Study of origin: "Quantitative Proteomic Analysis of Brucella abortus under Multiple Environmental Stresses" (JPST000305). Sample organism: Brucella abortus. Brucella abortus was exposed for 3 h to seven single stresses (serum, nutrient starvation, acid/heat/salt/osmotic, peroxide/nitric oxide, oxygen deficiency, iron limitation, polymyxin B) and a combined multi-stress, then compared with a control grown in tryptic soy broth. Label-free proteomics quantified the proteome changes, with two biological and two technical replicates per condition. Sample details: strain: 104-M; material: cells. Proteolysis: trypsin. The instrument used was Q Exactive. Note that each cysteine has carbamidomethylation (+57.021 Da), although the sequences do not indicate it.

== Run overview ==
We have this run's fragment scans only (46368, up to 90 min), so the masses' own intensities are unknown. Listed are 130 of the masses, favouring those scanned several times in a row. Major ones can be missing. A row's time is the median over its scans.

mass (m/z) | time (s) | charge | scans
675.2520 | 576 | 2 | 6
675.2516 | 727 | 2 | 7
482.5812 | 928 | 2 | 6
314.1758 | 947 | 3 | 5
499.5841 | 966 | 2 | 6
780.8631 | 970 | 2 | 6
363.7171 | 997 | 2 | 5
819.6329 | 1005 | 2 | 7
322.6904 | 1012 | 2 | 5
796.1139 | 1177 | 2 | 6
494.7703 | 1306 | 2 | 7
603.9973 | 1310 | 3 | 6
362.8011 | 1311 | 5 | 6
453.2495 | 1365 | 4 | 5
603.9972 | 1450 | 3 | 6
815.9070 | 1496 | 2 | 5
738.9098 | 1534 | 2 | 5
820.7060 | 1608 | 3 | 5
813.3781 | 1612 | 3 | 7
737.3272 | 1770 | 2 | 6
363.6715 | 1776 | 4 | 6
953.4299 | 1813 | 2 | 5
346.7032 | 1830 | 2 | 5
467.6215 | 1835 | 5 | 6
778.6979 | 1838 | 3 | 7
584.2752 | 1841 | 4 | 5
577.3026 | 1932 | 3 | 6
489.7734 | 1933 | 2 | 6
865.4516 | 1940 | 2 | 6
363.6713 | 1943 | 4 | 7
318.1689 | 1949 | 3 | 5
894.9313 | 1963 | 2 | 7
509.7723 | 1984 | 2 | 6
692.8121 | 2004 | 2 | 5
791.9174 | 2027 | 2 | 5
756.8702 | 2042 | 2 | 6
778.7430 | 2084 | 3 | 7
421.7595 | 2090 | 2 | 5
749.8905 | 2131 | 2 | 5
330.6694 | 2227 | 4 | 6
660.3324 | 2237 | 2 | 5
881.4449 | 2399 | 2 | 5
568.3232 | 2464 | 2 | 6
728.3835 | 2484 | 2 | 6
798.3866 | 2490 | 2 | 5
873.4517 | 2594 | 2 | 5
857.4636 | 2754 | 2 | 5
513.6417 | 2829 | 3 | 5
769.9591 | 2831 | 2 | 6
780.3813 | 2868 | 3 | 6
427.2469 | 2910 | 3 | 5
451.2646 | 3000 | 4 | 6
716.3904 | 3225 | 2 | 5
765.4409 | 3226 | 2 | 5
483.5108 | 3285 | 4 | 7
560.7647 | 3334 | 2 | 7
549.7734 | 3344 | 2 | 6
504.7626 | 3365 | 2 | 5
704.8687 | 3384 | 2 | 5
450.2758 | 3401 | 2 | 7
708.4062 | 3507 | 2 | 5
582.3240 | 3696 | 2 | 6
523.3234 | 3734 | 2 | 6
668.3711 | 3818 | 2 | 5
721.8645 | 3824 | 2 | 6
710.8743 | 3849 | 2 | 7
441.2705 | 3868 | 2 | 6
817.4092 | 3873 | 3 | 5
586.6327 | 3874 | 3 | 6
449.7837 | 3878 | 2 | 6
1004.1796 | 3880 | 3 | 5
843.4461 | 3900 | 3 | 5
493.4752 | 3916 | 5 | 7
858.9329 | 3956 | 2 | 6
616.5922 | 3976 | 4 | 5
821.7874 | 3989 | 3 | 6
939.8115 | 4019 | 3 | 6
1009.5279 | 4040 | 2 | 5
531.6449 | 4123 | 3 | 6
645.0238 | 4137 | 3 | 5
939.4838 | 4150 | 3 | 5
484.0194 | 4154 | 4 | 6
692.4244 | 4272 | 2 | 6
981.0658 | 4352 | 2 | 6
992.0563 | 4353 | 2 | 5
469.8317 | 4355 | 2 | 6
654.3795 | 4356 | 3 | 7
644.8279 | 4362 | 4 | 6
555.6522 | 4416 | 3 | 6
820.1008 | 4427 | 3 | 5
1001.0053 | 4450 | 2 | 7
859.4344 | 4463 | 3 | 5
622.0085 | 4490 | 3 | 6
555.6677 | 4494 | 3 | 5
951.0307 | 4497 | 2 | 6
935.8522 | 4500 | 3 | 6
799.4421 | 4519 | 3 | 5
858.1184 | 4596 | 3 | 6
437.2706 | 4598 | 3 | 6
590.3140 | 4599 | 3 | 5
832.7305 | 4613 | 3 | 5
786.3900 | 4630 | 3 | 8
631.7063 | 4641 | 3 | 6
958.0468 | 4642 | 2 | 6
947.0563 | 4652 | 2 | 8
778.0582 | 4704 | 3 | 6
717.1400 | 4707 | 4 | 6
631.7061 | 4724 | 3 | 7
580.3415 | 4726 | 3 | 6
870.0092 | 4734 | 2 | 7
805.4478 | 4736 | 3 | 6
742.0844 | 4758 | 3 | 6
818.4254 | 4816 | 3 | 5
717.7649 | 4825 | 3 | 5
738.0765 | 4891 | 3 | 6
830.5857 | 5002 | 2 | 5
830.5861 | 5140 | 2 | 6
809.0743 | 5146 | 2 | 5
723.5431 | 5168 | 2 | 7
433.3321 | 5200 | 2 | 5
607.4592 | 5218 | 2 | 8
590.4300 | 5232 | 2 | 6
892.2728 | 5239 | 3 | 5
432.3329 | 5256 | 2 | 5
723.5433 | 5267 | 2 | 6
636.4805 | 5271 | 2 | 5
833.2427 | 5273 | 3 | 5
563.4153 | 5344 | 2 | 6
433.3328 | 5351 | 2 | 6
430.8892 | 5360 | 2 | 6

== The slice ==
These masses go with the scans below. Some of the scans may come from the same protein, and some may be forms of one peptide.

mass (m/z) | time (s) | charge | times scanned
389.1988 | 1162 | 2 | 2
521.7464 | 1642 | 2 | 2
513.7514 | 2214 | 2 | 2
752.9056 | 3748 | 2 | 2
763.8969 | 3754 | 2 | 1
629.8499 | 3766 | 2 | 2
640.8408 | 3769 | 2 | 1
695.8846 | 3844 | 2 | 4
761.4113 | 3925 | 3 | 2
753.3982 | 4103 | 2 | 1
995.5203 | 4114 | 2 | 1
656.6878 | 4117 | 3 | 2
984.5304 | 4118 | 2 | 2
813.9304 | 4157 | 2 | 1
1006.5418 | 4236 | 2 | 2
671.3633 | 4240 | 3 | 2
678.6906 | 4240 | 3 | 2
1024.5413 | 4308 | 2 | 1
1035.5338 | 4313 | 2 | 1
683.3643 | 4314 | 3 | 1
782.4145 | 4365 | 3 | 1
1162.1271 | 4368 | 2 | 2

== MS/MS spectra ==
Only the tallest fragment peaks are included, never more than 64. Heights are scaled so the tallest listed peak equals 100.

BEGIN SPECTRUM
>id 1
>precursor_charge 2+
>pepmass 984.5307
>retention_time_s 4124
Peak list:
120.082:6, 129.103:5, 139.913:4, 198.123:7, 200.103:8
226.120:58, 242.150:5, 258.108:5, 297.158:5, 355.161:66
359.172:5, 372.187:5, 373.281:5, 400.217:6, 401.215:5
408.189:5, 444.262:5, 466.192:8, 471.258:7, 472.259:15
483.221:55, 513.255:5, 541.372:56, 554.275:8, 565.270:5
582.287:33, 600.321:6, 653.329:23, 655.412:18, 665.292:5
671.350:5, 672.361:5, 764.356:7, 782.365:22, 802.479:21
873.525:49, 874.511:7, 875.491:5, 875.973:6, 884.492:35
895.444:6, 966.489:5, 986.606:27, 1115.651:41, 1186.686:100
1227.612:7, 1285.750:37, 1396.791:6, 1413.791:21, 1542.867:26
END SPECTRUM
Fragment ions: 373.281 (y3), 541.372 (y5), 655.412 (y6), 802.479 (y7), 873.525 (y8), 986.606 (y9), 1115.651 (y10), 1186.686 (y11), 1285.750 (y12), 1413.791 (y13), 1542.867 (y14), 884.492 (y16++), 782.365 (b7), 129.103 (y1-H2O), 1396.791 (y13-NH3), 875.491 (y16-H2O++), 875.973 (y16-NH3++), 408.189 (b4-H2O), 665.292 (b6-H2O), 764.356 (b7-H2O), 198.123 (internal-PQ-CO), 226.120 (internal-PQ), 258.108 (internal-QE), 297.158 (internal-APQ), 355.161 (internal-PQE), 359.172 (internal-FNP), 483.221 (internal-PQEQ), 582.287 (internal-PQEQV), 653.329 (internal-PQEQVA), 120.082 (immonium F)
Peptide matches:
1) EAPQEQVAELAFNPALLK (very high, 99%)
From: DNA-directed RNA polymerase subunit alpha (rpoA, Q57CT2)

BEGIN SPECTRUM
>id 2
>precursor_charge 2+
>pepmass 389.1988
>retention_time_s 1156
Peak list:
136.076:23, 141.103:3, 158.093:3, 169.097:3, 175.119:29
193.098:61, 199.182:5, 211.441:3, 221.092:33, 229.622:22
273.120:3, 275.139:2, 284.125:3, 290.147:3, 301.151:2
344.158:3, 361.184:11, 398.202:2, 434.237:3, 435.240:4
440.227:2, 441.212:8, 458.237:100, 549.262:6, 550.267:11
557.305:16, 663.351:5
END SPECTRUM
Fragment ions: 175.119 (y1), 290.147 (y2), 361.184 (y3), 458.237 (y4), 229.622 (y4++), 557.305 (y5), 221.092 (b2), 158.093 (y1-NH3), 273.120 (y2-NH3), 344.158 (y3-NH3), 440.227 (y4-H2O), 441.212 (y4-NH3), 193.098 (a2), 141.103 (internal-PA-CO), 169.097 (internal-PA), 284.125 (internal-PAD), 136.076 (immonium Y)
Peptide matches:
1) GYVPADR (very high, 99%)
From: DNA-directed RNA polymerase subunit alpha (rpoA, Q57CT2)

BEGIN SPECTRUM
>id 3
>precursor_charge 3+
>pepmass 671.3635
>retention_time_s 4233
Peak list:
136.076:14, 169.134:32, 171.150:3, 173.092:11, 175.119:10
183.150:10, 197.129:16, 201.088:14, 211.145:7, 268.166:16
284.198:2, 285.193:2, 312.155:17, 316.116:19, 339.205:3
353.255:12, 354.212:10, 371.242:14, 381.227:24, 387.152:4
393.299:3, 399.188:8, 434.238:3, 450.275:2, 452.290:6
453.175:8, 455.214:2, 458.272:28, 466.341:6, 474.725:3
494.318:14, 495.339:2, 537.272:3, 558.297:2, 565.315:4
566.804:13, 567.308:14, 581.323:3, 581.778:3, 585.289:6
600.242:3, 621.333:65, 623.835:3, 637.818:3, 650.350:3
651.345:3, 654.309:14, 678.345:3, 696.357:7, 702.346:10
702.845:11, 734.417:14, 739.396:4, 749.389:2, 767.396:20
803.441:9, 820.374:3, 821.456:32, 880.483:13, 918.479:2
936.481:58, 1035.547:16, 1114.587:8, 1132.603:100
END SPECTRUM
Fragment ions: 175.119 (y1), 371.242 (y3), 458.272 (y4), 621.333 (y5), 734.417 (y6), 821.456 (y7), 936.481 (y8), 1035.547 (y9), 1132.603 (y10), 566.804 (y10++), 201.088 (b2), 316.116 (b3), 387.152 (b4), 654.309 (b7), 767.396 (b8), 880.483 (b9), 354.212 (y3-NH3), 803.441 (y7-H2O), 918.479 (y8-H2O), 1114.587 (y10-H2O), 558.297 (y10-NH3++), 749.389 (b8-H2O), 173.092 (a2), 739.396 (a8), 169.134 (internal-PV-CO), 183.150 (internal-PI-CO), 197.129 (internal-PV), 211.145 (internal-PI), 268.166 (internal-PIG), 284.198 (internal-IGL), 312.155 (internal-PVD), 339.205 (internal-APIG), 399.188 (internal-PVDS), 136.076 (immonium Y), 567.308 (y10++ M+1)
Peptide matches:
1) AEDAPIGLIPVDSLYSPVR (very high, 99%)
From: DNA-directed RNA polymerase subunit alpha (rpoA, Q57CT2)

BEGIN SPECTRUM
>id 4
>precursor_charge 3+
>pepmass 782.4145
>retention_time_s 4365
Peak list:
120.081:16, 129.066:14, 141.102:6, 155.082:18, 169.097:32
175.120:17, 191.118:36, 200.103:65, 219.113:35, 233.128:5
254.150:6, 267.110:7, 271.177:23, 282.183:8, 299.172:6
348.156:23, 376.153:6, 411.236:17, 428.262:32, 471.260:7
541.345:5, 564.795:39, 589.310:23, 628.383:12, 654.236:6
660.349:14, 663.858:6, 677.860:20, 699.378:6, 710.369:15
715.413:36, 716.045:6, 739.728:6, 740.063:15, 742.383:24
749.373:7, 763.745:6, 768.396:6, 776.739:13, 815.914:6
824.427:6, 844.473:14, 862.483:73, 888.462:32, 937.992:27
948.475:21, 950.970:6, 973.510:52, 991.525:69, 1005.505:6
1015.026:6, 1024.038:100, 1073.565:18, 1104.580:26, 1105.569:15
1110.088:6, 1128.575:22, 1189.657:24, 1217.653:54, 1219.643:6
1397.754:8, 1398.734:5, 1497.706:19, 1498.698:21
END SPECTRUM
Fragment ions: 175.120 (y1), 428.262 (y4), 541.345 (y5), 271.177 (y5++), 628.383 (y6), 715.413 (y7), 862.483 (y8), 991.525 (y9), 1128.575 (y10), 564.795 (y10++), 1397.754 (y13), 699.378 (y13++), 824.427 (y15++), 888.462 (y16++), 937.992 (y17++), 973.510 (y18++), 1024.038 (y19++), 1073.565 (y20++), 716.045 (y20+++), 739.728 (y21+++), 129.066 (b2), 200.103 (b3), 299.172 (b4), 471.260 (b6), 948.475 (b10), 1005.505 (b11), 1104.580 (b12), 1217.653 (b13), 677.860 (b14++), 742.383 (b15++), 815.914 (b16++), 411.236 (y4-NH3), 844.473 (y8-H2O), 1015.026 (y19-H2O++), 950.970 (b19-NH3++), 1189.657 (a13), 776.739 (precursor-NH3+++), 155.082 (internal-PG), 254.150 (internal-PGV), 267.110 (internal-HE), 120.081 (immonium F), 740.063 (y21+++ M+1)
Peptide matches:
1) GAAVTAVQIDGVLHEFSSIPGVR + a sodium ion in place of a proton (+21.982 Da) (site open) (high, 90%)
From: DNA-directed RNA polymerase subunit alpha (rpoA, Q57CT2)

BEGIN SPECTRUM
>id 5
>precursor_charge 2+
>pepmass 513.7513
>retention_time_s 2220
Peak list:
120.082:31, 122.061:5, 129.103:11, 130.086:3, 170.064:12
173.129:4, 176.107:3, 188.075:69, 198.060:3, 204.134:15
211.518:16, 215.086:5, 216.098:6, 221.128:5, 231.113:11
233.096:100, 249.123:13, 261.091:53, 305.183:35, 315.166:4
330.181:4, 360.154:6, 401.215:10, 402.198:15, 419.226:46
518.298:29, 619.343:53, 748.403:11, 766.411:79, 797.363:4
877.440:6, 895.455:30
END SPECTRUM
Fragment ions: 204.134 (y2), 305.183 (y3), 419.226 (y4), 518.298 (y5), 619.343 (y6), 766.411 (y7), 895.455 (y8), 261.091 (b2), 129.103 (y1-H2O), 130.086 (y1-NH3), 401.215 (y4-H2O), 402.198 (y4-NH3), 748.403 (y7-H2O), 877.440 (y8-H2O), 233.096 (a2), 216.098 (internal-NT), 221.128 (internal-FT-CO), 231.113 (internal-FT-H2O), 249.123 (internal-FT), 315.166 (internal-TVN), 120.082 (immonium F)
Peptide matches:
1) MEFTVNTGK (very high, 99%)
From: DNA-directed RNA polymerase subunit alpha (rpoA, Q57CT2)

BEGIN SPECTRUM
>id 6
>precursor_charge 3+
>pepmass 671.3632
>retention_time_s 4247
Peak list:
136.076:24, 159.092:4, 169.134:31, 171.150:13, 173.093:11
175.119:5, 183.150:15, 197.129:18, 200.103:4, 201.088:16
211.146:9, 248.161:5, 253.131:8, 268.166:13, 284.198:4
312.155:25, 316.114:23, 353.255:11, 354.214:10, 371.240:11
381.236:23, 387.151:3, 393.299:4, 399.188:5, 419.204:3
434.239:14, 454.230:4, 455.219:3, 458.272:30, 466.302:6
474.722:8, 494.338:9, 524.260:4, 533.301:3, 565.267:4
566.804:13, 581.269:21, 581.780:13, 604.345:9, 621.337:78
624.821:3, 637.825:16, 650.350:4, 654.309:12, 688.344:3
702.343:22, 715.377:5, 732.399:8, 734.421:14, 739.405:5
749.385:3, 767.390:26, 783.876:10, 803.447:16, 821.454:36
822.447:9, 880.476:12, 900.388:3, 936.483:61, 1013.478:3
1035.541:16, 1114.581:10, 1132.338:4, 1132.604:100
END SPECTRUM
The same precursor as scan 3 and at about the same time. Shared peaks include scan 3's y4, y5, y6, y7, y8, y9, y10 and y10++.
Fragment ions: 175.119 (y1), 371.240 (y3), 458.272 (y4), 621.337 (y5), 734.421 (y6), 821.454 (y7), 936.483 (y8), 1035.541 (y9), 1132.604 (y10), 566.804 (y10++), 201.088 (b2), 316.114 (b3), 387.151 (b4), 654.309 (b7), 767.390 (b8), 880.476 (b9), 354.214 (y3-NH3), 803.447 (y7-H2O), 1114.581 (y10-H2O), 749.385 (b8-H2O), 173.093 (a2), 169.134 (internal-PV-CO), 183.150 (internal-PI-CO), 197.129 (internal-PV), 211.146 (internal-PI), 268.166 (internal-PIG), 284.198 (internal-IGL), 312.155 (internal-PVD), 399.188 (internal-PVDS), 494.338 (internal-PIGLI), 136.076 (immonium Y)
Peptide matches:
1) AEDAPIGLIPVDSLYSPVR (very high, 99%)
From: DNA-directed RNA polymerase subunit alpha (rpoA, Q57CT2)

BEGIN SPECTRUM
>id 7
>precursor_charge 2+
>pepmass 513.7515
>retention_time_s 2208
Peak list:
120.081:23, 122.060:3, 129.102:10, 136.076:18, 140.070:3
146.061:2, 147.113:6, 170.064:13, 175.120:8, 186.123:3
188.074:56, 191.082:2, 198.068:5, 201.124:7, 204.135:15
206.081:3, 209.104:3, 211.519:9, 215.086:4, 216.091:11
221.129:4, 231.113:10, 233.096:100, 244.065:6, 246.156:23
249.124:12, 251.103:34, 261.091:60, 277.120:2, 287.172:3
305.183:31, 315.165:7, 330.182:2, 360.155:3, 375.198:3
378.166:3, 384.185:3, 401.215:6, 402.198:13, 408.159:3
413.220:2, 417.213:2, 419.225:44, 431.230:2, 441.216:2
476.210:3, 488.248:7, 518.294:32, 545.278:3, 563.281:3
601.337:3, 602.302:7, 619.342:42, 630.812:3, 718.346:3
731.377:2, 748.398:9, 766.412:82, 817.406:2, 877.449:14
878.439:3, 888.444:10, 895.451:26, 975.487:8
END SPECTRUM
The same precursor as scan 5 and at about the same time. Recurring here: scan 5's b2, y2, y3, y4, y5, y6, y7 and y8.
Fragment ions: 147.113 (y1), 204.135 (y2), 305.183 (y3), 419.225 (y4), 518.294 (y5), 619.342 (y6), 766.412 (y7), 895.451 (y8), 261.091 (b2), 408.159 (b3), 129.102 (y1-H2O), 186.123 (y2-H2O), 287.172 (y3-H2O), 401.215 (y4-H2O), 402.198 (y4-NH3), 601.337 (y6-H2O), 748.398 (y7-H2O), 375.198 (y7-NH3++), 877.449 (y8-H2O), 233.096 (a2), 201.124 (internal-TV), 221.129 (internal-FT-CO), 231.113 (internal-FT-H2O), 249.124 (internal-FT), 277.120 (internal-EF), 315.165 (internal-TVN), 360.155 (internal-EFT-H2O), 378.166 (internal-EFT), 120.081 (immonium F)
Peptide matches:
1) MEFTVNTGK (very high, 99%)
From: DNA-directed RNA polymerase subunit alpha (rpoA, Q57CT2)

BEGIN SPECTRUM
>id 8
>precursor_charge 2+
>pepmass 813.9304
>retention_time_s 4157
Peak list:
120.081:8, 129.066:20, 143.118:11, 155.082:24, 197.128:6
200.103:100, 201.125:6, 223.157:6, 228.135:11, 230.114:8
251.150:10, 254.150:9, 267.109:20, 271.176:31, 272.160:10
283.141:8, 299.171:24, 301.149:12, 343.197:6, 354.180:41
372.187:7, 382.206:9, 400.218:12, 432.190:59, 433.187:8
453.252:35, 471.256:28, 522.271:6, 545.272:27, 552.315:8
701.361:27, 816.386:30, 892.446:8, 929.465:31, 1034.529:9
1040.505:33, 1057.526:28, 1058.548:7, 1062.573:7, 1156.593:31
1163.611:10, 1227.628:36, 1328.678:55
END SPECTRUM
Compared with scan 4, this peptide measures about 718.38 Da lighter. Recurring here: that scan's b2, b3, b4 and b6.
Fragment ions: 432.190 (y3), 545.272 (y4), 701.361 (y6), 816.386 (y7), 929.465 (y8), 1057.526 (y9), 1156.593 (y10), 1227.628 (y11), 1328.678 (y12), 129.066 (b2), 200.103 (b3), 299.171 (b4), 400.218 (b5), 471.256 (b6), 1040.505 (y9-NH3), 382.206 (b5-H2O), 453.252 (b6-H2O), 552.315 (b7-H2O), 271.176 (a4), 201.125 (internal-VT), 228.135 (internal-VQ), 251.150 (internal-LH), 254.150 (internal-AVT-H2O), 267.109 (internal-HE), 272.160 (internal-AVT), 343.197 (internal-AAVT), 120.081 (immonium F)
Peptide matches:
1) GAAVTAVQIDGVLHEF (very high, 99%)
From: DNA-directed RNA polymerase subunit alpha (rpoA, Q57CT2)

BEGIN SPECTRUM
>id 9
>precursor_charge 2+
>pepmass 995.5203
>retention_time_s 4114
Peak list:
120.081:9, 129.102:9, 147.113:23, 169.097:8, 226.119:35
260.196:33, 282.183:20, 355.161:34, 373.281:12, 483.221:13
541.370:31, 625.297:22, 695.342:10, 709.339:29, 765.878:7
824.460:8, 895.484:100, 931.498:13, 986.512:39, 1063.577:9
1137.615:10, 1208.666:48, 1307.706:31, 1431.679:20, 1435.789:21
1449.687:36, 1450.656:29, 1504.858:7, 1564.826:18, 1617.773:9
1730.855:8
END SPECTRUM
Relative to scan 1, the neutral mass is about 21.98 Da heavier. Shared peaks include that scan's y3 and y5. Moved by the same mass, divided by the ion's charge: scan 1's y10 to 1137.615, y11 to 1208.666, y13 to 1435.789, y14 to 1564.826, y16++ to 895.484.
Fragment ions: 147.113 (y1), 260.196 (y2), 373.281 (y3), 541.370 (y5), 1137.615 (y10), 1208.666 (y11), 1435.789 (y13), 1564.826 (y14), 895.484 (y16++), 1449.687 (b13), 1617.773 (b15), 1730.855 (b16), 129.102 (y1-H2O), 1431.679 (b13-H2O), 986.512 (precursor-H2O++), 169.097 (internal-AP), 226.119 (internal-PQ), 282.183 (internal-PAL), 355.161 (internal-PQE), 483.221 (internal-PQEQ), 120.081 (immonium F)
Peptide matches:
1) EAPQEQVAELAFNPALLK plus a sodium ion in place of a proton (+21.982 Da), site not determined (high, 90%)
From: DNA-directed RNA polymerase subunit alpha (rpoA, Q57CT2)

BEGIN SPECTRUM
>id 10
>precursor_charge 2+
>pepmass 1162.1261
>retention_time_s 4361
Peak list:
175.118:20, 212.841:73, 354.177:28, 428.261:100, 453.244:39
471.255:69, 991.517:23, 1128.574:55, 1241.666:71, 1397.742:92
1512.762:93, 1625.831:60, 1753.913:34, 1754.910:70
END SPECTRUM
Relative to scan 4, the neutral mass is about 21.98 Da lighter. Shared peaks include that scan's b6, y1, y4, y9, y10 and y13.
Fragment ions: 175.118 (y1), 428.261 (y4), 991.517 (y9), 1128.574 (y10), 1241.666 (y11), 1397.742 (y13), 1512.762 (y14), 1753.913 (y16), 471.255 (b6), 453.244 (b6-H2O), 1754.910 (y16 M+1)
Peptide matches:
1) GAAVTAVQIDGVLHEFSSIPGVR (high, 90%)
From: DNA-directed RNA polymerase subunit alpha (rpoA, Q57CT2)

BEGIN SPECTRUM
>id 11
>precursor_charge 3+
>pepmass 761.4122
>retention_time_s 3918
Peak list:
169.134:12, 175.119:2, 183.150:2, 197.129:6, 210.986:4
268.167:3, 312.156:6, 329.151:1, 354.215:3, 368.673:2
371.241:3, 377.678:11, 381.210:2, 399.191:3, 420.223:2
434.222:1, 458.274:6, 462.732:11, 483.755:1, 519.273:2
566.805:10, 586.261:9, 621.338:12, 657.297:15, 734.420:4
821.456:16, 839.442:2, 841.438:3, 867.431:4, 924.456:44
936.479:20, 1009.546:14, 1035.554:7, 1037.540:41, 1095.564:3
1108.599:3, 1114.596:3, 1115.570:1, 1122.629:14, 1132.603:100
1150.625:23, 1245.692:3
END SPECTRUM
Compared with scan 3, the neutral mass is about 270.15 Da heavier. Shared peaks include scan 3's y4, y5, y6, y7, y8, y9, y10 and y10++. Moved by the same mass: that scan's b3 to 586.261 (b5 here), b4 to 657.297 (b6 here), b7 to 924.456 (b9 here), b8 to 1037.540 (b10 here), b9 to 1150.625 (b11 here).
Fragment ions: 175.119 (y1), 371.241 (y3), 458.274 (y4), 621.338 (y5), 734.420 (y6), 821.456 (y7), 936.479 (y8), 1035.554 (y9), 1132.603 (y10), 566.805 (y10++), 1245.692 (y11), 586.261 (b5), 657.297 (b6), 329.151 (b6++), 377.678 (b7++), 867.431 (b8), 434.222 (b8++), 924.456 (b9), 462.732 (b9++), 1037.540 (b10), 519.273 (b10++), 1150.625 (b11), 354.215 (y3-NH3), 1114.596 (y10-H2O), 1115.570 (y10-NH3), 368.673 (b7-H2O++), 839.442 (a8), 1009.546 (a10), 1122.629 (a11), 169.134 (internal-PV-CO), 197.129 (internal-PV), 268.167 (internal-PIG), 312.156 (internal-PVD), 399.191 (internal-PVDS)
Peptide matches:
1) NRAEDAPIGLIPVDSLYSPVR (very high, 99%)
From: DNA-directed RNA polymerase subunit alpha (rpoA, Q57CT2)

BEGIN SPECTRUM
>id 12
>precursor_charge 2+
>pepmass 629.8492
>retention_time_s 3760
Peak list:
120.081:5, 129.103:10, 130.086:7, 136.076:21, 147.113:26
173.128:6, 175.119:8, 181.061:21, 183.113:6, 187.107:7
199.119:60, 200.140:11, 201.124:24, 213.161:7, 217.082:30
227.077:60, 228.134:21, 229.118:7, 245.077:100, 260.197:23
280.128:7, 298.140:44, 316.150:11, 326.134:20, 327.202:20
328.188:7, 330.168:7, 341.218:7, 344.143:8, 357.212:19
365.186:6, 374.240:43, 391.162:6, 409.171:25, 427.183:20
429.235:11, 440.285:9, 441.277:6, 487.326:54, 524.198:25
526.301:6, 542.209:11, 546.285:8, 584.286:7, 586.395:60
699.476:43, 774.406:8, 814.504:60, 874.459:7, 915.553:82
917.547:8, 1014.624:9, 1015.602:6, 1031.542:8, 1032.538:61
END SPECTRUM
Fragment ions: 147.113 (y1), 260.197 (y2), 374.240 (y3), 487.326 (y4), 586.395 (y5), 699.476 (y6), 814.504 (y7), 915.553 (y8), 1014.624 (y9), 245.077 (b2), 344.143 (b3), 129.103 (y1-H2O), 130.086 (y1-NH3), 357.212 (y3-NH3), 326.134 (b3-H2O), 427.183 (b4-H2O), 542.209 (b5-H2O), 217.082 (a2), 316.150 (a3), 173.128 (internal-VT-CO), 183.113 (internal-VT-H2O), 200.140 (internal-LN-CO), 201.124 (internal-VT), 213.161 (internal-IV), 228.134 (internal-LN), 229.118 (internal-DI), 327.202 (internal-VLN), 328.188 (internal-DIV), 330.168 (internal-TDI), 341.218 (internal-LNI), 429.235 (internal-VTDI), 440.285 (internal-IVLN)
Peptide matches:
1) EDVTDIVLNIK (very high, 99%)
From: DNA-directed RNA polymerase subunit alpha (rpoA, Q57CT2)

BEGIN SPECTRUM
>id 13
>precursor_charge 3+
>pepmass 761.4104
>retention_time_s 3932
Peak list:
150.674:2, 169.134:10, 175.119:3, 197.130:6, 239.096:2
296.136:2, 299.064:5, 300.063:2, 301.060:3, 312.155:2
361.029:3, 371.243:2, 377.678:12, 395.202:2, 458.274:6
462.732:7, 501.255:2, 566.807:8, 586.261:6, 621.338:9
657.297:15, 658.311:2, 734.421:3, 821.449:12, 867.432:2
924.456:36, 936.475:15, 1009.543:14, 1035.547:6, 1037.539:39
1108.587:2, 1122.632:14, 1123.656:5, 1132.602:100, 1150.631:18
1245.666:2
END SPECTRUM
The same precursor as scan 11 and at about the same time. Recurring here: scan 11's y4, y5, y6, y7, y8, y9, y10 and y10++.
Fragment ions: 175.119 (y1), 371.243 (y3), 458.274 (y4), 621.338 (y5), 734.421 (y6), 821.449 (y7), 936.475 (y8), 1035.547 (y9), 1132.602 (y10), 566.807 (y10++), 586.261 (b5), 657.297 (b6), 377.678 (b7++), 867.432 (b8), 924.456 (b9), 462.732 (b9++), 1037.539 (b10), 1150.631 (b11), 1009.543 (a10), 1122.632 (a11), 169.134 (internal-PV-CO), 197.130 (internal-PV), 312.155 (internal-PVD)
Peptide matches:
1) NRAEDAPIGLIPVDSLYSPVR (very high, 99%)
From: DNA-directed RNA polymerase subunit alpha (rpoA, Q57CT2)

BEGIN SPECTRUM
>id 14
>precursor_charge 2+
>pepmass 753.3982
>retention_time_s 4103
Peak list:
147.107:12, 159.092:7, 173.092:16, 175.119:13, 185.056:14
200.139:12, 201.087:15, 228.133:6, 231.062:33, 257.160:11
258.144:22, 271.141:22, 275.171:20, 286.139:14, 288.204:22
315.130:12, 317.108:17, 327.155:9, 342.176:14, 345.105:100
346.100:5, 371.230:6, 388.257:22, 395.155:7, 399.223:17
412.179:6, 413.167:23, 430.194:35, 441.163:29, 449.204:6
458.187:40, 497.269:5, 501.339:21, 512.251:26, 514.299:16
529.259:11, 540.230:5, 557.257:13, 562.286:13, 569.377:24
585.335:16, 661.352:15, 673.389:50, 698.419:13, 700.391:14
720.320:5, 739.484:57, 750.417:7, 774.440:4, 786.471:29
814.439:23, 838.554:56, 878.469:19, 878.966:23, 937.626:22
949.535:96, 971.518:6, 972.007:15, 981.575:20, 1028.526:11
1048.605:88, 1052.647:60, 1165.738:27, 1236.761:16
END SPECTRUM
Fragment ions: 275.171 (y2), 388.257 (y3), 501.339 (y4), 673.389 (y6), 786.471 (y7), 949.535 (y8), 1048.605 (y9), 231.062 (b2), 345.105 (b3), 458.187 (b4), 557.257 (b5), 720.320 (b6), 257.160 (y2-H2O), 258.144 (y2-NH3), 371.230 (y3-NH3), 441.163 (b4-NH3), 540.230 (b5-NH3), 317.108 (a3), 430.194 (a4), 529.259 (a5), 200.139 (internal-NI-CO), 228.133 (internal-NI), 286.139 (internal-IGD), 399.223 (internal-IGDL), 449.204 (internal-YIGD)
Peptide matches:
1) N(deam)DNIVYIGDLIQK (high, 95%)
From: DNA-directed RNA polymerase subunit alpha (rpoA, Q57CT2)

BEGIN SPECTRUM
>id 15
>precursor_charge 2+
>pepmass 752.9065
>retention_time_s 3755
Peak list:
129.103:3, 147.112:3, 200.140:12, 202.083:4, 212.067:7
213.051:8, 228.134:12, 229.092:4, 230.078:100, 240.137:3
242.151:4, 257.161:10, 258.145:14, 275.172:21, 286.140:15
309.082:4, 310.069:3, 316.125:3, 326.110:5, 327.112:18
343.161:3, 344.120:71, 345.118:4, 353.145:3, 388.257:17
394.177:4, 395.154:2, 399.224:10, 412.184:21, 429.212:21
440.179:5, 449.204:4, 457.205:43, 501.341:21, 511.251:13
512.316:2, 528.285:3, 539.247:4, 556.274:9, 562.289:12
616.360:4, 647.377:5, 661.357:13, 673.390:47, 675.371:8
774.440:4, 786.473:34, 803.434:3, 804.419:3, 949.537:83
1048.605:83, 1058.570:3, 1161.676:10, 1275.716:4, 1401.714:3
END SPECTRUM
Compared with scan 14, this peptide measures about 0.98 Da lighter. The peaks in common include that scan's y2, y3, y4, y6, y7, y8 and y9. Shifted by that mass: scan 14's b2 to 230.078, b3 to 344.120, b4 to 457.205, b5 to 556.274.
Fragment ions: 147.112 (y1), 275.172 (y2), 388.257 (y3), 501.341 (y4), 673.390 (y6), 786.473 (y7), 949.537 (y8), 1048.605 (y9), 230.078 (b2), 344.120 (b3), 457.205 (b4), 556.274 (b5), 129.103 (y1-H2O), 257.161 (y2-H2O), 258.145 (y2-NH3), 212.067 (b2-H2O), 213.051 (b2-NH3), 326.110 (b3-H2O), 440.179 (b4-NH3), 539.247 (b5-NH3), 202.083 (a2), 316.125 (a3), 429.212 (a4), 200.140 (internal-NI-CO), 228.134 (internal-NI), 242.151 (internal-IQ), 286.140 (internal-IGD), 343.161 (internal-DNI), 399.224 (internal-IGDL), 449.204 (internal-YIGD)
Peptide matches:
1) NDNIVYIGDLIQK (very high, 99%)
From: DNA-directed RNA polymerase subunit alpha (rpoA, Q57CT2)

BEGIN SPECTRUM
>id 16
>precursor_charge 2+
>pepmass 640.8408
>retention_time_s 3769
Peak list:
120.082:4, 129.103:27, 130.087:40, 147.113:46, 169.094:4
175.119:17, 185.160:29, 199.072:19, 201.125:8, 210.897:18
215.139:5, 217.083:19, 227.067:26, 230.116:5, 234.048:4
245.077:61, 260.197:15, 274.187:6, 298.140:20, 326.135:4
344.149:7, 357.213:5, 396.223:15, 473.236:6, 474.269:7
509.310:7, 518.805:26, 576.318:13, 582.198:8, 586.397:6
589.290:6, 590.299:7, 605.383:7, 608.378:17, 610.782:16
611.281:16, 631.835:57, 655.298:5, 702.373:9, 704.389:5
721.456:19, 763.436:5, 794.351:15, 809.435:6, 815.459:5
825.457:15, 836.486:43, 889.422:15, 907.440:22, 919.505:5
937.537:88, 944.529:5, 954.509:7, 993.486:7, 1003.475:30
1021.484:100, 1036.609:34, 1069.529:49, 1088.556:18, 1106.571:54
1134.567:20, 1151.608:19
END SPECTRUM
Relative to scan 12, this peptide measures about 21.98 Da heavier. The peaks in common include that scan's b2, b3, y1, y2 and y5. Shifted by that mass: that scan's y7 to 836.486, y8 to 937.537, y9 to 1036.609.
Fragment ions: 147.113 (y1), 260.197 (y2), 586.397 (y5), 836.486 (y7), 937.537 (y8), 1036.609 (y9), 518.805 (y9++), 576.318 (y10++), 245.077 (b2), 344.149 (b3), 582.198 (b5), 794.351 (b7), 907.440 (b8), 1021.484 (b9), 1134.567 (b10), 129.103 (y1-H2O), 130.087 (y1-NH3), 357.213 (y3-NH3), 227.067 (b2-H2O), 326.135 (b3-H2O), 889.422 (b8-H2O), 1003.475 (b9-H2O), 217.083 (a2), 993.486 (a9), 1106.571 (a10), 631.835 (precursor-H2O++), 201.125 (internal-VT)
Peptide matches:
1) EDVTDIVLNIK and a sodium ion in place of a proton (+21.982 Da), position not fixed by the fragments (high, 90%)
From: DNA-directed RNA polymerase subunit alpha (rpoA, Q57CT2)

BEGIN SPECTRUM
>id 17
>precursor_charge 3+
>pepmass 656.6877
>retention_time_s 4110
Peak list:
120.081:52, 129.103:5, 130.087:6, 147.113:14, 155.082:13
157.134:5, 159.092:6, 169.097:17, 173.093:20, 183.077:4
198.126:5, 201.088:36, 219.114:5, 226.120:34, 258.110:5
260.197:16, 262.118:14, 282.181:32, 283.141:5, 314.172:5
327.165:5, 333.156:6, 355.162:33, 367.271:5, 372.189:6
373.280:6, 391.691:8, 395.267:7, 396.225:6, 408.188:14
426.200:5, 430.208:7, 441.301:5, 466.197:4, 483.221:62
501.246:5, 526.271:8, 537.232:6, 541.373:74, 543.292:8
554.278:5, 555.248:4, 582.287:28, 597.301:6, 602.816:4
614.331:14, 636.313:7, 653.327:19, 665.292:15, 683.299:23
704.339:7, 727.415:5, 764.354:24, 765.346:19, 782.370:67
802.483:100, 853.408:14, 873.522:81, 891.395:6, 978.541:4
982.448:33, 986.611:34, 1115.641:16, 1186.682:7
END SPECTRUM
Same neutral mass as scan 1, at another charge and at about the same time. Shared peaks include that scan's b7, y3, y5, y7, y8, y9, y10 and y11.
Fragment ions: 147.113 (y1), 260.197 (y2), 373.280 (y3), 541.373 (y5), 802.483 (y7), 873.522 (y8), 986.611 (y9), 1115.641 (y10), 1186.682 (y11), 201.088 (b2), 426.200 (b4), 555.248 (b5), 683.299 (b6), 782.370 (b7), 853.408 (b8), 982.448 (b9), 129.103 (y1-H2O), 130.087 (y1-NH3), 183.077 (b2-H2O), 408.188 (b4-H2O), 537.232 (b5-H2O), 665.292 (b6-H2O), 764.354 (b7-H2O), 765.346 (b7-NH3), 173.093 (a2), 169.097 (internal-AP), 198.126 (internal-PQ-CO), 219.114 (internal-AF), 226.120 (internal-PQ), 258.110 (internal-QE), 262.118 (internal-FN), 282.181 (internal-PAL), 283.141 (internal-NPA), 314.172 (internal-AEL), 333.156 (internal-AFN), 355.162 (internal-PQE), 395.267 (internal-PALL), 396.225 (internal-NPAL), 430.208 (internal-AFNP), 483.221 (internal-PQEQ), 582.287 (internal-PQEQV), 653.327 (internal-PQEQVA), 120.081 (immonium F)
Peptide matches:
1) EAPQEQVAELAFNPALLK (very high, 99%)
From: DNA-directed RNA polymerase subunit alpha (rpoA, Q57CT2)

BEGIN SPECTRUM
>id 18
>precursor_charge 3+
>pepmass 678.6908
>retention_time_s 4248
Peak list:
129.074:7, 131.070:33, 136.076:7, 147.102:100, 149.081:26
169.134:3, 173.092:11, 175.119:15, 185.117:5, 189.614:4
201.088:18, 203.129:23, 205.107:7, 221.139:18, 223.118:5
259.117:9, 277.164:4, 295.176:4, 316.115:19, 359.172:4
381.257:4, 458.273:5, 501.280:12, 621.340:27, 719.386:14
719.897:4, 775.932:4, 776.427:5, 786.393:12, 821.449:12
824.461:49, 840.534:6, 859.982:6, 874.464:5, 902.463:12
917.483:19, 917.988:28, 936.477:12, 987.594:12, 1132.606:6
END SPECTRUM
Fragment ions: no ion series assigned
Peptide matches: no reliable match

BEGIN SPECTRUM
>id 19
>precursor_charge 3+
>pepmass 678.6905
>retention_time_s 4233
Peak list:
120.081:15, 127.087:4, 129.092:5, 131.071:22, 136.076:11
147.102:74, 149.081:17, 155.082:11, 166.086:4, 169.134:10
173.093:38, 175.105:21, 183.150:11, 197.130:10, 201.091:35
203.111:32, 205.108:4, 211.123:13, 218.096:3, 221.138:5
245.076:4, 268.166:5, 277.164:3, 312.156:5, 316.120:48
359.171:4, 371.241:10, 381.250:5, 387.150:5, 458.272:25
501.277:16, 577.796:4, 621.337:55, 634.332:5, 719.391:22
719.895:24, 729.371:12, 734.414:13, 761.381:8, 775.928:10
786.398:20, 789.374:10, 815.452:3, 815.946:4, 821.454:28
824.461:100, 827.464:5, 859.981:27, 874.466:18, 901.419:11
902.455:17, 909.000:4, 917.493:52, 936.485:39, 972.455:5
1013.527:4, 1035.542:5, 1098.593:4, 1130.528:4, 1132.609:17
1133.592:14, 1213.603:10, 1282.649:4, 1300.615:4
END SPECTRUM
Fragment ions: no ion series assigned
Peptide matches: no reliable match

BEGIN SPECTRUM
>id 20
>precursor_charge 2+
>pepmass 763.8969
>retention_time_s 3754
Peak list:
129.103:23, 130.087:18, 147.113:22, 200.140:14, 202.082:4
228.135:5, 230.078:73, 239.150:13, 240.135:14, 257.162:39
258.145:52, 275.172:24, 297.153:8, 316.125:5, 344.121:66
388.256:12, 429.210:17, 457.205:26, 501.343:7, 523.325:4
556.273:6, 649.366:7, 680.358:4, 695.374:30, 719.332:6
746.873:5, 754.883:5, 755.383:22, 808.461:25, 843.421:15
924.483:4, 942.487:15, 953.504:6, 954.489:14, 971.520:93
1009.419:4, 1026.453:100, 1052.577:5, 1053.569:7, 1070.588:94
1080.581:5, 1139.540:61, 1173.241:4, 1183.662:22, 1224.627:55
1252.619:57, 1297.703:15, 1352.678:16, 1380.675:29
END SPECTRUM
Relative to scan 15, the neutral mass is about 21.98 Da heavier. Recurring here: scan 15's b2, b3, b4, b5, y1, y2, y3 and y4. Shifted by that mass: scan 15's y6 to 695.374, y7 to 808.461, y8 to 971.520, y9 to 1070.588.
Fragment ions: 147.113 (y1), 275.172 (y2), 388.256 (y3), 501.343 (y4), 695.374 (y6), 808.461 (y7), 971.520 (y8), 1070.588 (y9), 1183.662 (y10), 1297.703 (y11), 649.366 (y11++), 230.078 (b2), 344.121 (b3), 457.205 (b4), 556.273 (b5), 719.332 (b6), 1026.453 (b9), 1139.540 (b10), 1252.619 (b11), 1380.675 (b12), 129.103 (y1-H2O), 130.087 (y1-NH3), 257.162 (y2-H2O), 258.145 (y2-NH3), 953.504 (y8-H2O), 954.489 (y8-NH3), 1052.577 (y9-H2O), 1053.569 (y9-NH3), 1009.419 (b9-NH3), 202.082 (a2), 316.125 (a3), 429.210 (a4), 1224.627 (a11), 1352.678 (a12), 754.883 (precursor-H2O++), 755.383 (precursor-NH3++), 200.140 (internal-NI-CO), 228.135 (internal-NI)
Peptide matches:
1) NDNIVYIGDLIQK with a sodium ion in place of a proton (+21.982 Da); the site is not settled (high, 90%)
From: DNA-directed RNA polymerase subunit alpha (rpoA, Q57CT2)

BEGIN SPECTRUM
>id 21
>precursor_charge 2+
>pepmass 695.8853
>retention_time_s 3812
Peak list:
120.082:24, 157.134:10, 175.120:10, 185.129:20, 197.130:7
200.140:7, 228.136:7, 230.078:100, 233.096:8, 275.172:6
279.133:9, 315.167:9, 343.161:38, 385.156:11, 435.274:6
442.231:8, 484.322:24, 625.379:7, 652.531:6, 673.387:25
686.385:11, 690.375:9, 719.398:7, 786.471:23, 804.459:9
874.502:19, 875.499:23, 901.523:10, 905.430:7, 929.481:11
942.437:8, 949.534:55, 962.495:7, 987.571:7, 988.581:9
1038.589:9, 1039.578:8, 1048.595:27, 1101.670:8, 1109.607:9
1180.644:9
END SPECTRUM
Compared with scan 15, this peptide measures about 114.04 Da lighter. The peaks in common include scan 15's y2, y6, y7, y8 and y9. Shifted by that mass: that scan's b3 to 230.078 (b2 here), b4 to 343.161 (b3 here), b5 to 442.231 (b4 here).
Fragment ions: 275.172 (y2), 673.387 (y6), 786.471 (y7), 949.534 (y8), 1048.595 (y9), 230.078 (b2), 343.161 (b3), 442.231 (b4), 315.167 (a3), 200.140 (internal-NI-CO), 228.136 (internal-NI)
Peptide matches:
1) DNIVYIGDLIQK (very high, 99%)
From: DNA-directed RNA polymerase subunit alpha (rpoA, Q57CT2)

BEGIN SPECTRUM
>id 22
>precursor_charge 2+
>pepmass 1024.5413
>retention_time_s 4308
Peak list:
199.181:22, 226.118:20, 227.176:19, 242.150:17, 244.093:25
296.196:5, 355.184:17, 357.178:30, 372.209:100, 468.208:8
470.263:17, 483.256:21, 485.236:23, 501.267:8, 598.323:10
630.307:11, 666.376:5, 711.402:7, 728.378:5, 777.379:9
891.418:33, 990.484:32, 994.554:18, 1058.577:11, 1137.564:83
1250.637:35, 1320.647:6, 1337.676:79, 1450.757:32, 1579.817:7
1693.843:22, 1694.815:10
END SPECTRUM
Fragment ions: 501.267 (y4), 630.307 (y5), 777.379 (y6), 891.418 (y7), 990.484 (y8), 1137.564 (y9), 1250.637 (y10), 1337.676 (y11), 1450.757 (y12), 1693.843 (y14), 227.176 (b2), 470.263 (b4), 598.323 (b5), 711.402 (b6), 1058.577 (b9), 483.256 (y4-H2O), 1320.647 (y11-NH3), 199.181 (a2), 226.118 (internal-PQ), 242.150 (internal-LQ), 244.093 (internal-QD), 357.178 (internal-LQD), 485.236 (internal-LQDQ)
Peptide matches:
1) ILQDQLSIFVNFEEPQK (very high, 99%)
From: DNA-directed RNA polymerase subunit alpha (rpoA, Q57CT2)

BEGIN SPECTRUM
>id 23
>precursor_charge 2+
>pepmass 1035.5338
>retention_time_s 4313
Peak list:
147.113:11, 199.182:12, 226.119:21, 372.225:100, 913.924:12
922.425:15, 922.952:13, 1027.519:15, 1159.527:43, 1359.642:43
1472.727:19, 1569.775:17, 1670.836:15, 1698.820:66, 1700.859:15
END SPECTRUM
Fragment ions: 147.113 (y1), 372.225 (y3), 1159.527 (y9), 1359.642 (y11), 1472.727 (y12), 922.425 (y15++), 1569.775 (b13), 1698.820 (b14), 913.924 (y15-NH3++), 199.182 (a2), 1670.836 (a14)
Peptide matches:
1) ILQDQLSIFVNFEEPQK + a sodium ion in place of a proton (+21.982 Da) (site open) (low, 40%)
From: DNA-directed RNA polymerase subunit alpha (rpoA, Q57CT2), if the peptide is right

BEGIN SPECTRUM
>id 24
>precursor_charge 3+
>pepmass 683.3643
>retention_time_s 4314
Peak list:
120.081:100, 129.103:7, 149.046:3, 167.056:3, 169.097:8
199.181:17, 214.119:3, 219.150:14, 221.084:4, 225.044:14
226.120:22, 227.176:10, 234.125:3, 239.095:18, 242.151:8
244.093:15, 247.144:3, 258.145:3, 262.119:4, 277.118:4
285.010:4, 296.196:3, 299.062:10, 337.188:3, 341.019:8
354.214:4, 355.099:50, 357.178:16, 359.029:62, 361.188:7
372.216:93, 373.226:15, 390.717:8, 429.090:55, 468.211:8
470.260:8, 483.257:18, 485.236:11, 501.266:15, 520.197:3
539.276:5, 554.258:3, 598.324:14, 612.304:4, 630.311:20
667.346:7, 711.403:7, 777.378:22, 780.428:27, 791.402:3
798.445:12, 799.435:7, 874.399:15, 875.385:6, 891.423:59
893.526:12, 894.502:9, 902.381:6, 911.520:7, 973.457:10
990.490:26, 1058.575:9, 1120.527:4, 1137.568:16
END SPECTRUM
Same neutral mass as scan 22, in a different charge state and at about the same time. Recurring here: that scan's b6, b9, y4, y5, y6, y7, y8 and y9.
Fragment ions: 501.266 (y4), 630.311 (y5), 777.378 (y6), 891.423 (y7), 990.490 (y8), 1137.568 (y9), 227.176 (b2), 470.260 (b4), 598.324 (b5), 711.403 (b6), 798.445 (b7), 911.520 (b8), 1058.575 (b9), 129.103 (y1-H2O), 258.145 (y2-NH3), 354.214 (y3-H2O), 483.257 (y4-H2O), 612.304 (y5-H2O), 874.399 (y7-NH3), 973.457 (y8-NH3), 1120.527 (y9-NH3), 780.428 (b7-H2O), 894.502 (b8-NH3), 199.181 (a2), 214.119 (internal-VN), 219.150 (internal-FV-CO), 226.120 (internal-PQ), 234.125 (internal-NF-CO), 242.151 (internal-LQ), 244.093 (internal-QD), 247.144 (internal-FV), 262.119 (internal-NF), 277.118 (internal-FE), 357.178 (internal-LQD), 361.188 (internal-FVN), 485.236 (internal-LQDQ), 120.081 (immonium F)
Peptide matches:
1) ILQDQLSIFVNFEEPQK (very high, 99%)
From: DNA-directed RNA polymerase subunit alpha (rpoA, Q57CT2)

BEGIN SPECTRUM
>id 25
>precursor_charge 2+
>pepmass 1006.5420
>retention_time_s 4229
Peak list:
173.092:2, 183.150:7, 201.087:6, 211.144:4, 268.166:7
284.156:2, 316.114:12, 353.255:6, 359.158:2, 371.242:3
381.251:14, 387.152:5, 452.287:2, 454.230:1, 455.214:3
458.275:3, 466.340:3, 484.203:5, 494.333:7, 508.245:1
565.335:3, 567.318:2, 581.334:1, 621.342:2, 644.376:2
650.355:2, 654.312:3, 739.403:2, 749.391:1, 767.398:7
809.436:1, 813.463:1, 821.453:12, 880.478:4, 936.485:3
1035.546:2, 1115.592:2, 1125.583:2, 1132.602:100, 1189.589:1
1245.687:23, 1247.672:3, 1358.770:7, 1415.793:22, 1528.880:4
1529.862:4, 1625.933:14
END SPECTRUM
Same neutral mass as scan 3, in a different charge state and at about the same time. Recurring here: scan 3's b9, y3, y4, y5, y7, y8, y9 and y10.
Fragment ions: 371.242 (y3), 458.275 (y4), 621.342 (y5), 821.453 (y7), 936.485 (y8), 1035.546 (y9), 1132.602 (y10), 1245.687 (y11), 1358.770 (y12), 1415.793 (y13), 1528.880 (y14), 1625.933 (y15), 813.463 (y15++), 201.087 (b2), 316.114 (b3), 387.152 (b4), 484.203 (b5), 654.312 (b7), 767.398 (b8), 880.478 (b9), 749.391 (b8-H2O), 173.092 (a2), 359.158 (a4), 739.403 (a8), 183.150 (internal-PI-CO), 211.144 (internal-PI), 268.166 (internal-PIG), 381.251 (internal-PIGL), 494.333 (internal-PIGLI)
Peptide matches:
1) AEDAPIGLIPVDSLYSPVR (very high, 99%)
From: DNA-directed RNA polymerase subunit alpha (rpoA, Q57CT2)

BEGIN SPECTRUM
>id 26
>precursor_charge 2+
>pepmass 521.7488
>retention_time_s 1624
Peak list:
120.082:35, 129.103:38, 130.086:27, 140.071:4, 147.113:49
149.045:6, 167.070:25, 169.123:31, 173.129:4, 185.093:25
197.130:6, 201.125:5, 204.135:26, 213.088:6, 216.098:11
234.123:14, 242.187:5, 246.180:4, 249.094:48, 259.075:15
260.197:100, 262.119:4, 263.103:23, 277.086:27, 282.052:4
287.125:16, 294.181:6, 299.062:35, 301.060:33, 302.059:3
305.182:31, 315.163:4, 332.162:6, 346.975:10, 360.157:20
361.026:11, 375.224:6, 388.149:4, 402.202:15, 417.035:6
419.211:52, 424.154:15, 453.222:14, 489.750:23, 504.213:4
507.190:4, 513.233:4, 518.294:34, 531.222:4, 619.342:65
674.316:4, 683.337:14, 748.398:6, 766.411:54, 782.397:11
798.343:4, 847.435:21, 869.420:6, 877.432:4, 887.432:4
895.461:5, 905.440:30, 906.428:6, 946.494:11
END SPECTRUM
Compared with scan 7, this peptide measures about 15.99 Da heavier. Recurring here: scan 7's y1, y2, y3, y5, y6, y7 and y8. Moved by the same mass: that scan's b2 to 277.086, b3 to 424.154.
Fragment ions: 147.113 (y1), 204.135 (y2), 305.182 (y3), 518.294 (y5), 619.342 (y6), 766.411 (y7), 895.461 (y8), 277.086 (b2), 424.154 (b3), 129.103 (y1-H2O), 130.086 (y1-NH3), 402.202 (y4-NH3), 748.398 (y7-H2O), 213.088 (b2-CH4SO), 259.075 (b2-H2O), 360.157 (b3-CH4SO), 507.190 (b4-H2O), 674.316 (b6-CH4SO), 489.750 (precursor-CH4SO++), 513.233 (precursor-NH3++), 173.129 (internal-TV-CO), 201.125 (internal-TV), 216.098 (internal-NT), 120.082 (immonium F)
Peptide matches:
1) M(ox)EFTVNTGK (very high, 99%)
From: DNA-directed RNA polymerase subunit alpha (rpoA, Q57CT2)

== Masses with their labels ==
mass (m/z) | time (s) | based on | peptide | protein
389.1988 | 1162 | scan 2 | GYVPADR | rpoA
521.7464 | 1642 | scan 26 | M(ox)EFTVNTGK | rpoA
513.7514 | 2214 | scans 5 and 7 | MEFTVNTGK | rpoA
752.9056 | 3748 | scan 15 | NDNIVYIGDLIQK | rpoA
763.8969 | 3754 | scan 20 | NDNIVYIGDLIQK with a sodium ion in place of a proton (+21.982 Da) (unlocalised) | rpoA
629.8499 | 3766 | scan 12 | EDVTDIVLNIK | rpoA
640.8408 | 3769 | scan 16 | EDVTDIVLNIK and a sodium ion in place of a proton (+21.982 Da), position not fixed by the fragments | rpoA
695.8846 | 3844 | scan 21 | DNIVYIGDLIQK | rpoA
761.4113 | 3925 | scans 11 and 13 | NRAEDAPIGLIPVDSLYSPVR | rpoA
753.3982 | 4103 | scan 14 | N(deam)DNIVYIGDLIQK | rpoA
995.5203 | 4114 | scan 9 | EAPQEQVAELAFNPALLK + a sodium ion in place of a proton (+21.982 Da) (site open) | rpoA
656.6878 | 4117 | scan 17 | EAPQEQVAELAFNPALLK | rpoA
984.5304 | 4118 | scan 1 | EAPQEQVAELAFNPALLK | rpoA
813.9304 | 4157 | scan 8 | GAAVTAVQIDGVLHEF | rpoA
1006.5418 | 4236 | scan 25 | AEDAPIGLIPVDSLYSPVR | rpoA
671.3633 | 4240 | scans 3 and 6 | AEDAPIGLIPVDSLYSPVR | rpoA
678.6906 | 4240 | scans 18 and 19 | not assigned | -
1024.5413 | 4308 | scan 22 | ILQDQLSIFVNFEEPQK | rpoA
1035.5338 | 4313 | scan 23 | ILQDQLSIFVNFEEPQK + a sodium ion in place of a proton (+21.982 Da) (site open) (only a guess) | rpoA, if the peptide is right
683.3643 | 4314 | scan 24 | ILQDQLSIFVNFEEPQK | rpoA
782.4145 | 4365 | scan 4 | GAAVTAVQIDGVLHEFSSIPGVR plus a sodium ion in place of a proton (+21.982 Da), site not determined | rpoA
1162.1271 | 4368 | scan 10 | GAAVTAVQIDGVLHEFSSIPGVR | rpoA

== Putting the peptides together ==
- Scans 1, 2, 3, 4, 5, 6, 7, 8, 9, 10, 11, 12, 13, 14, 15, 16, 17, 20, 21, 22, 24, 25 and 26: 11 peptides of DNA-directed RNA polymerase subunit alpha (rpoA, Q57CT2). These scans cover residues 55-88, 143-179, 221-255 and 272-284 of its 337 residues. Scan 23 may belong here too.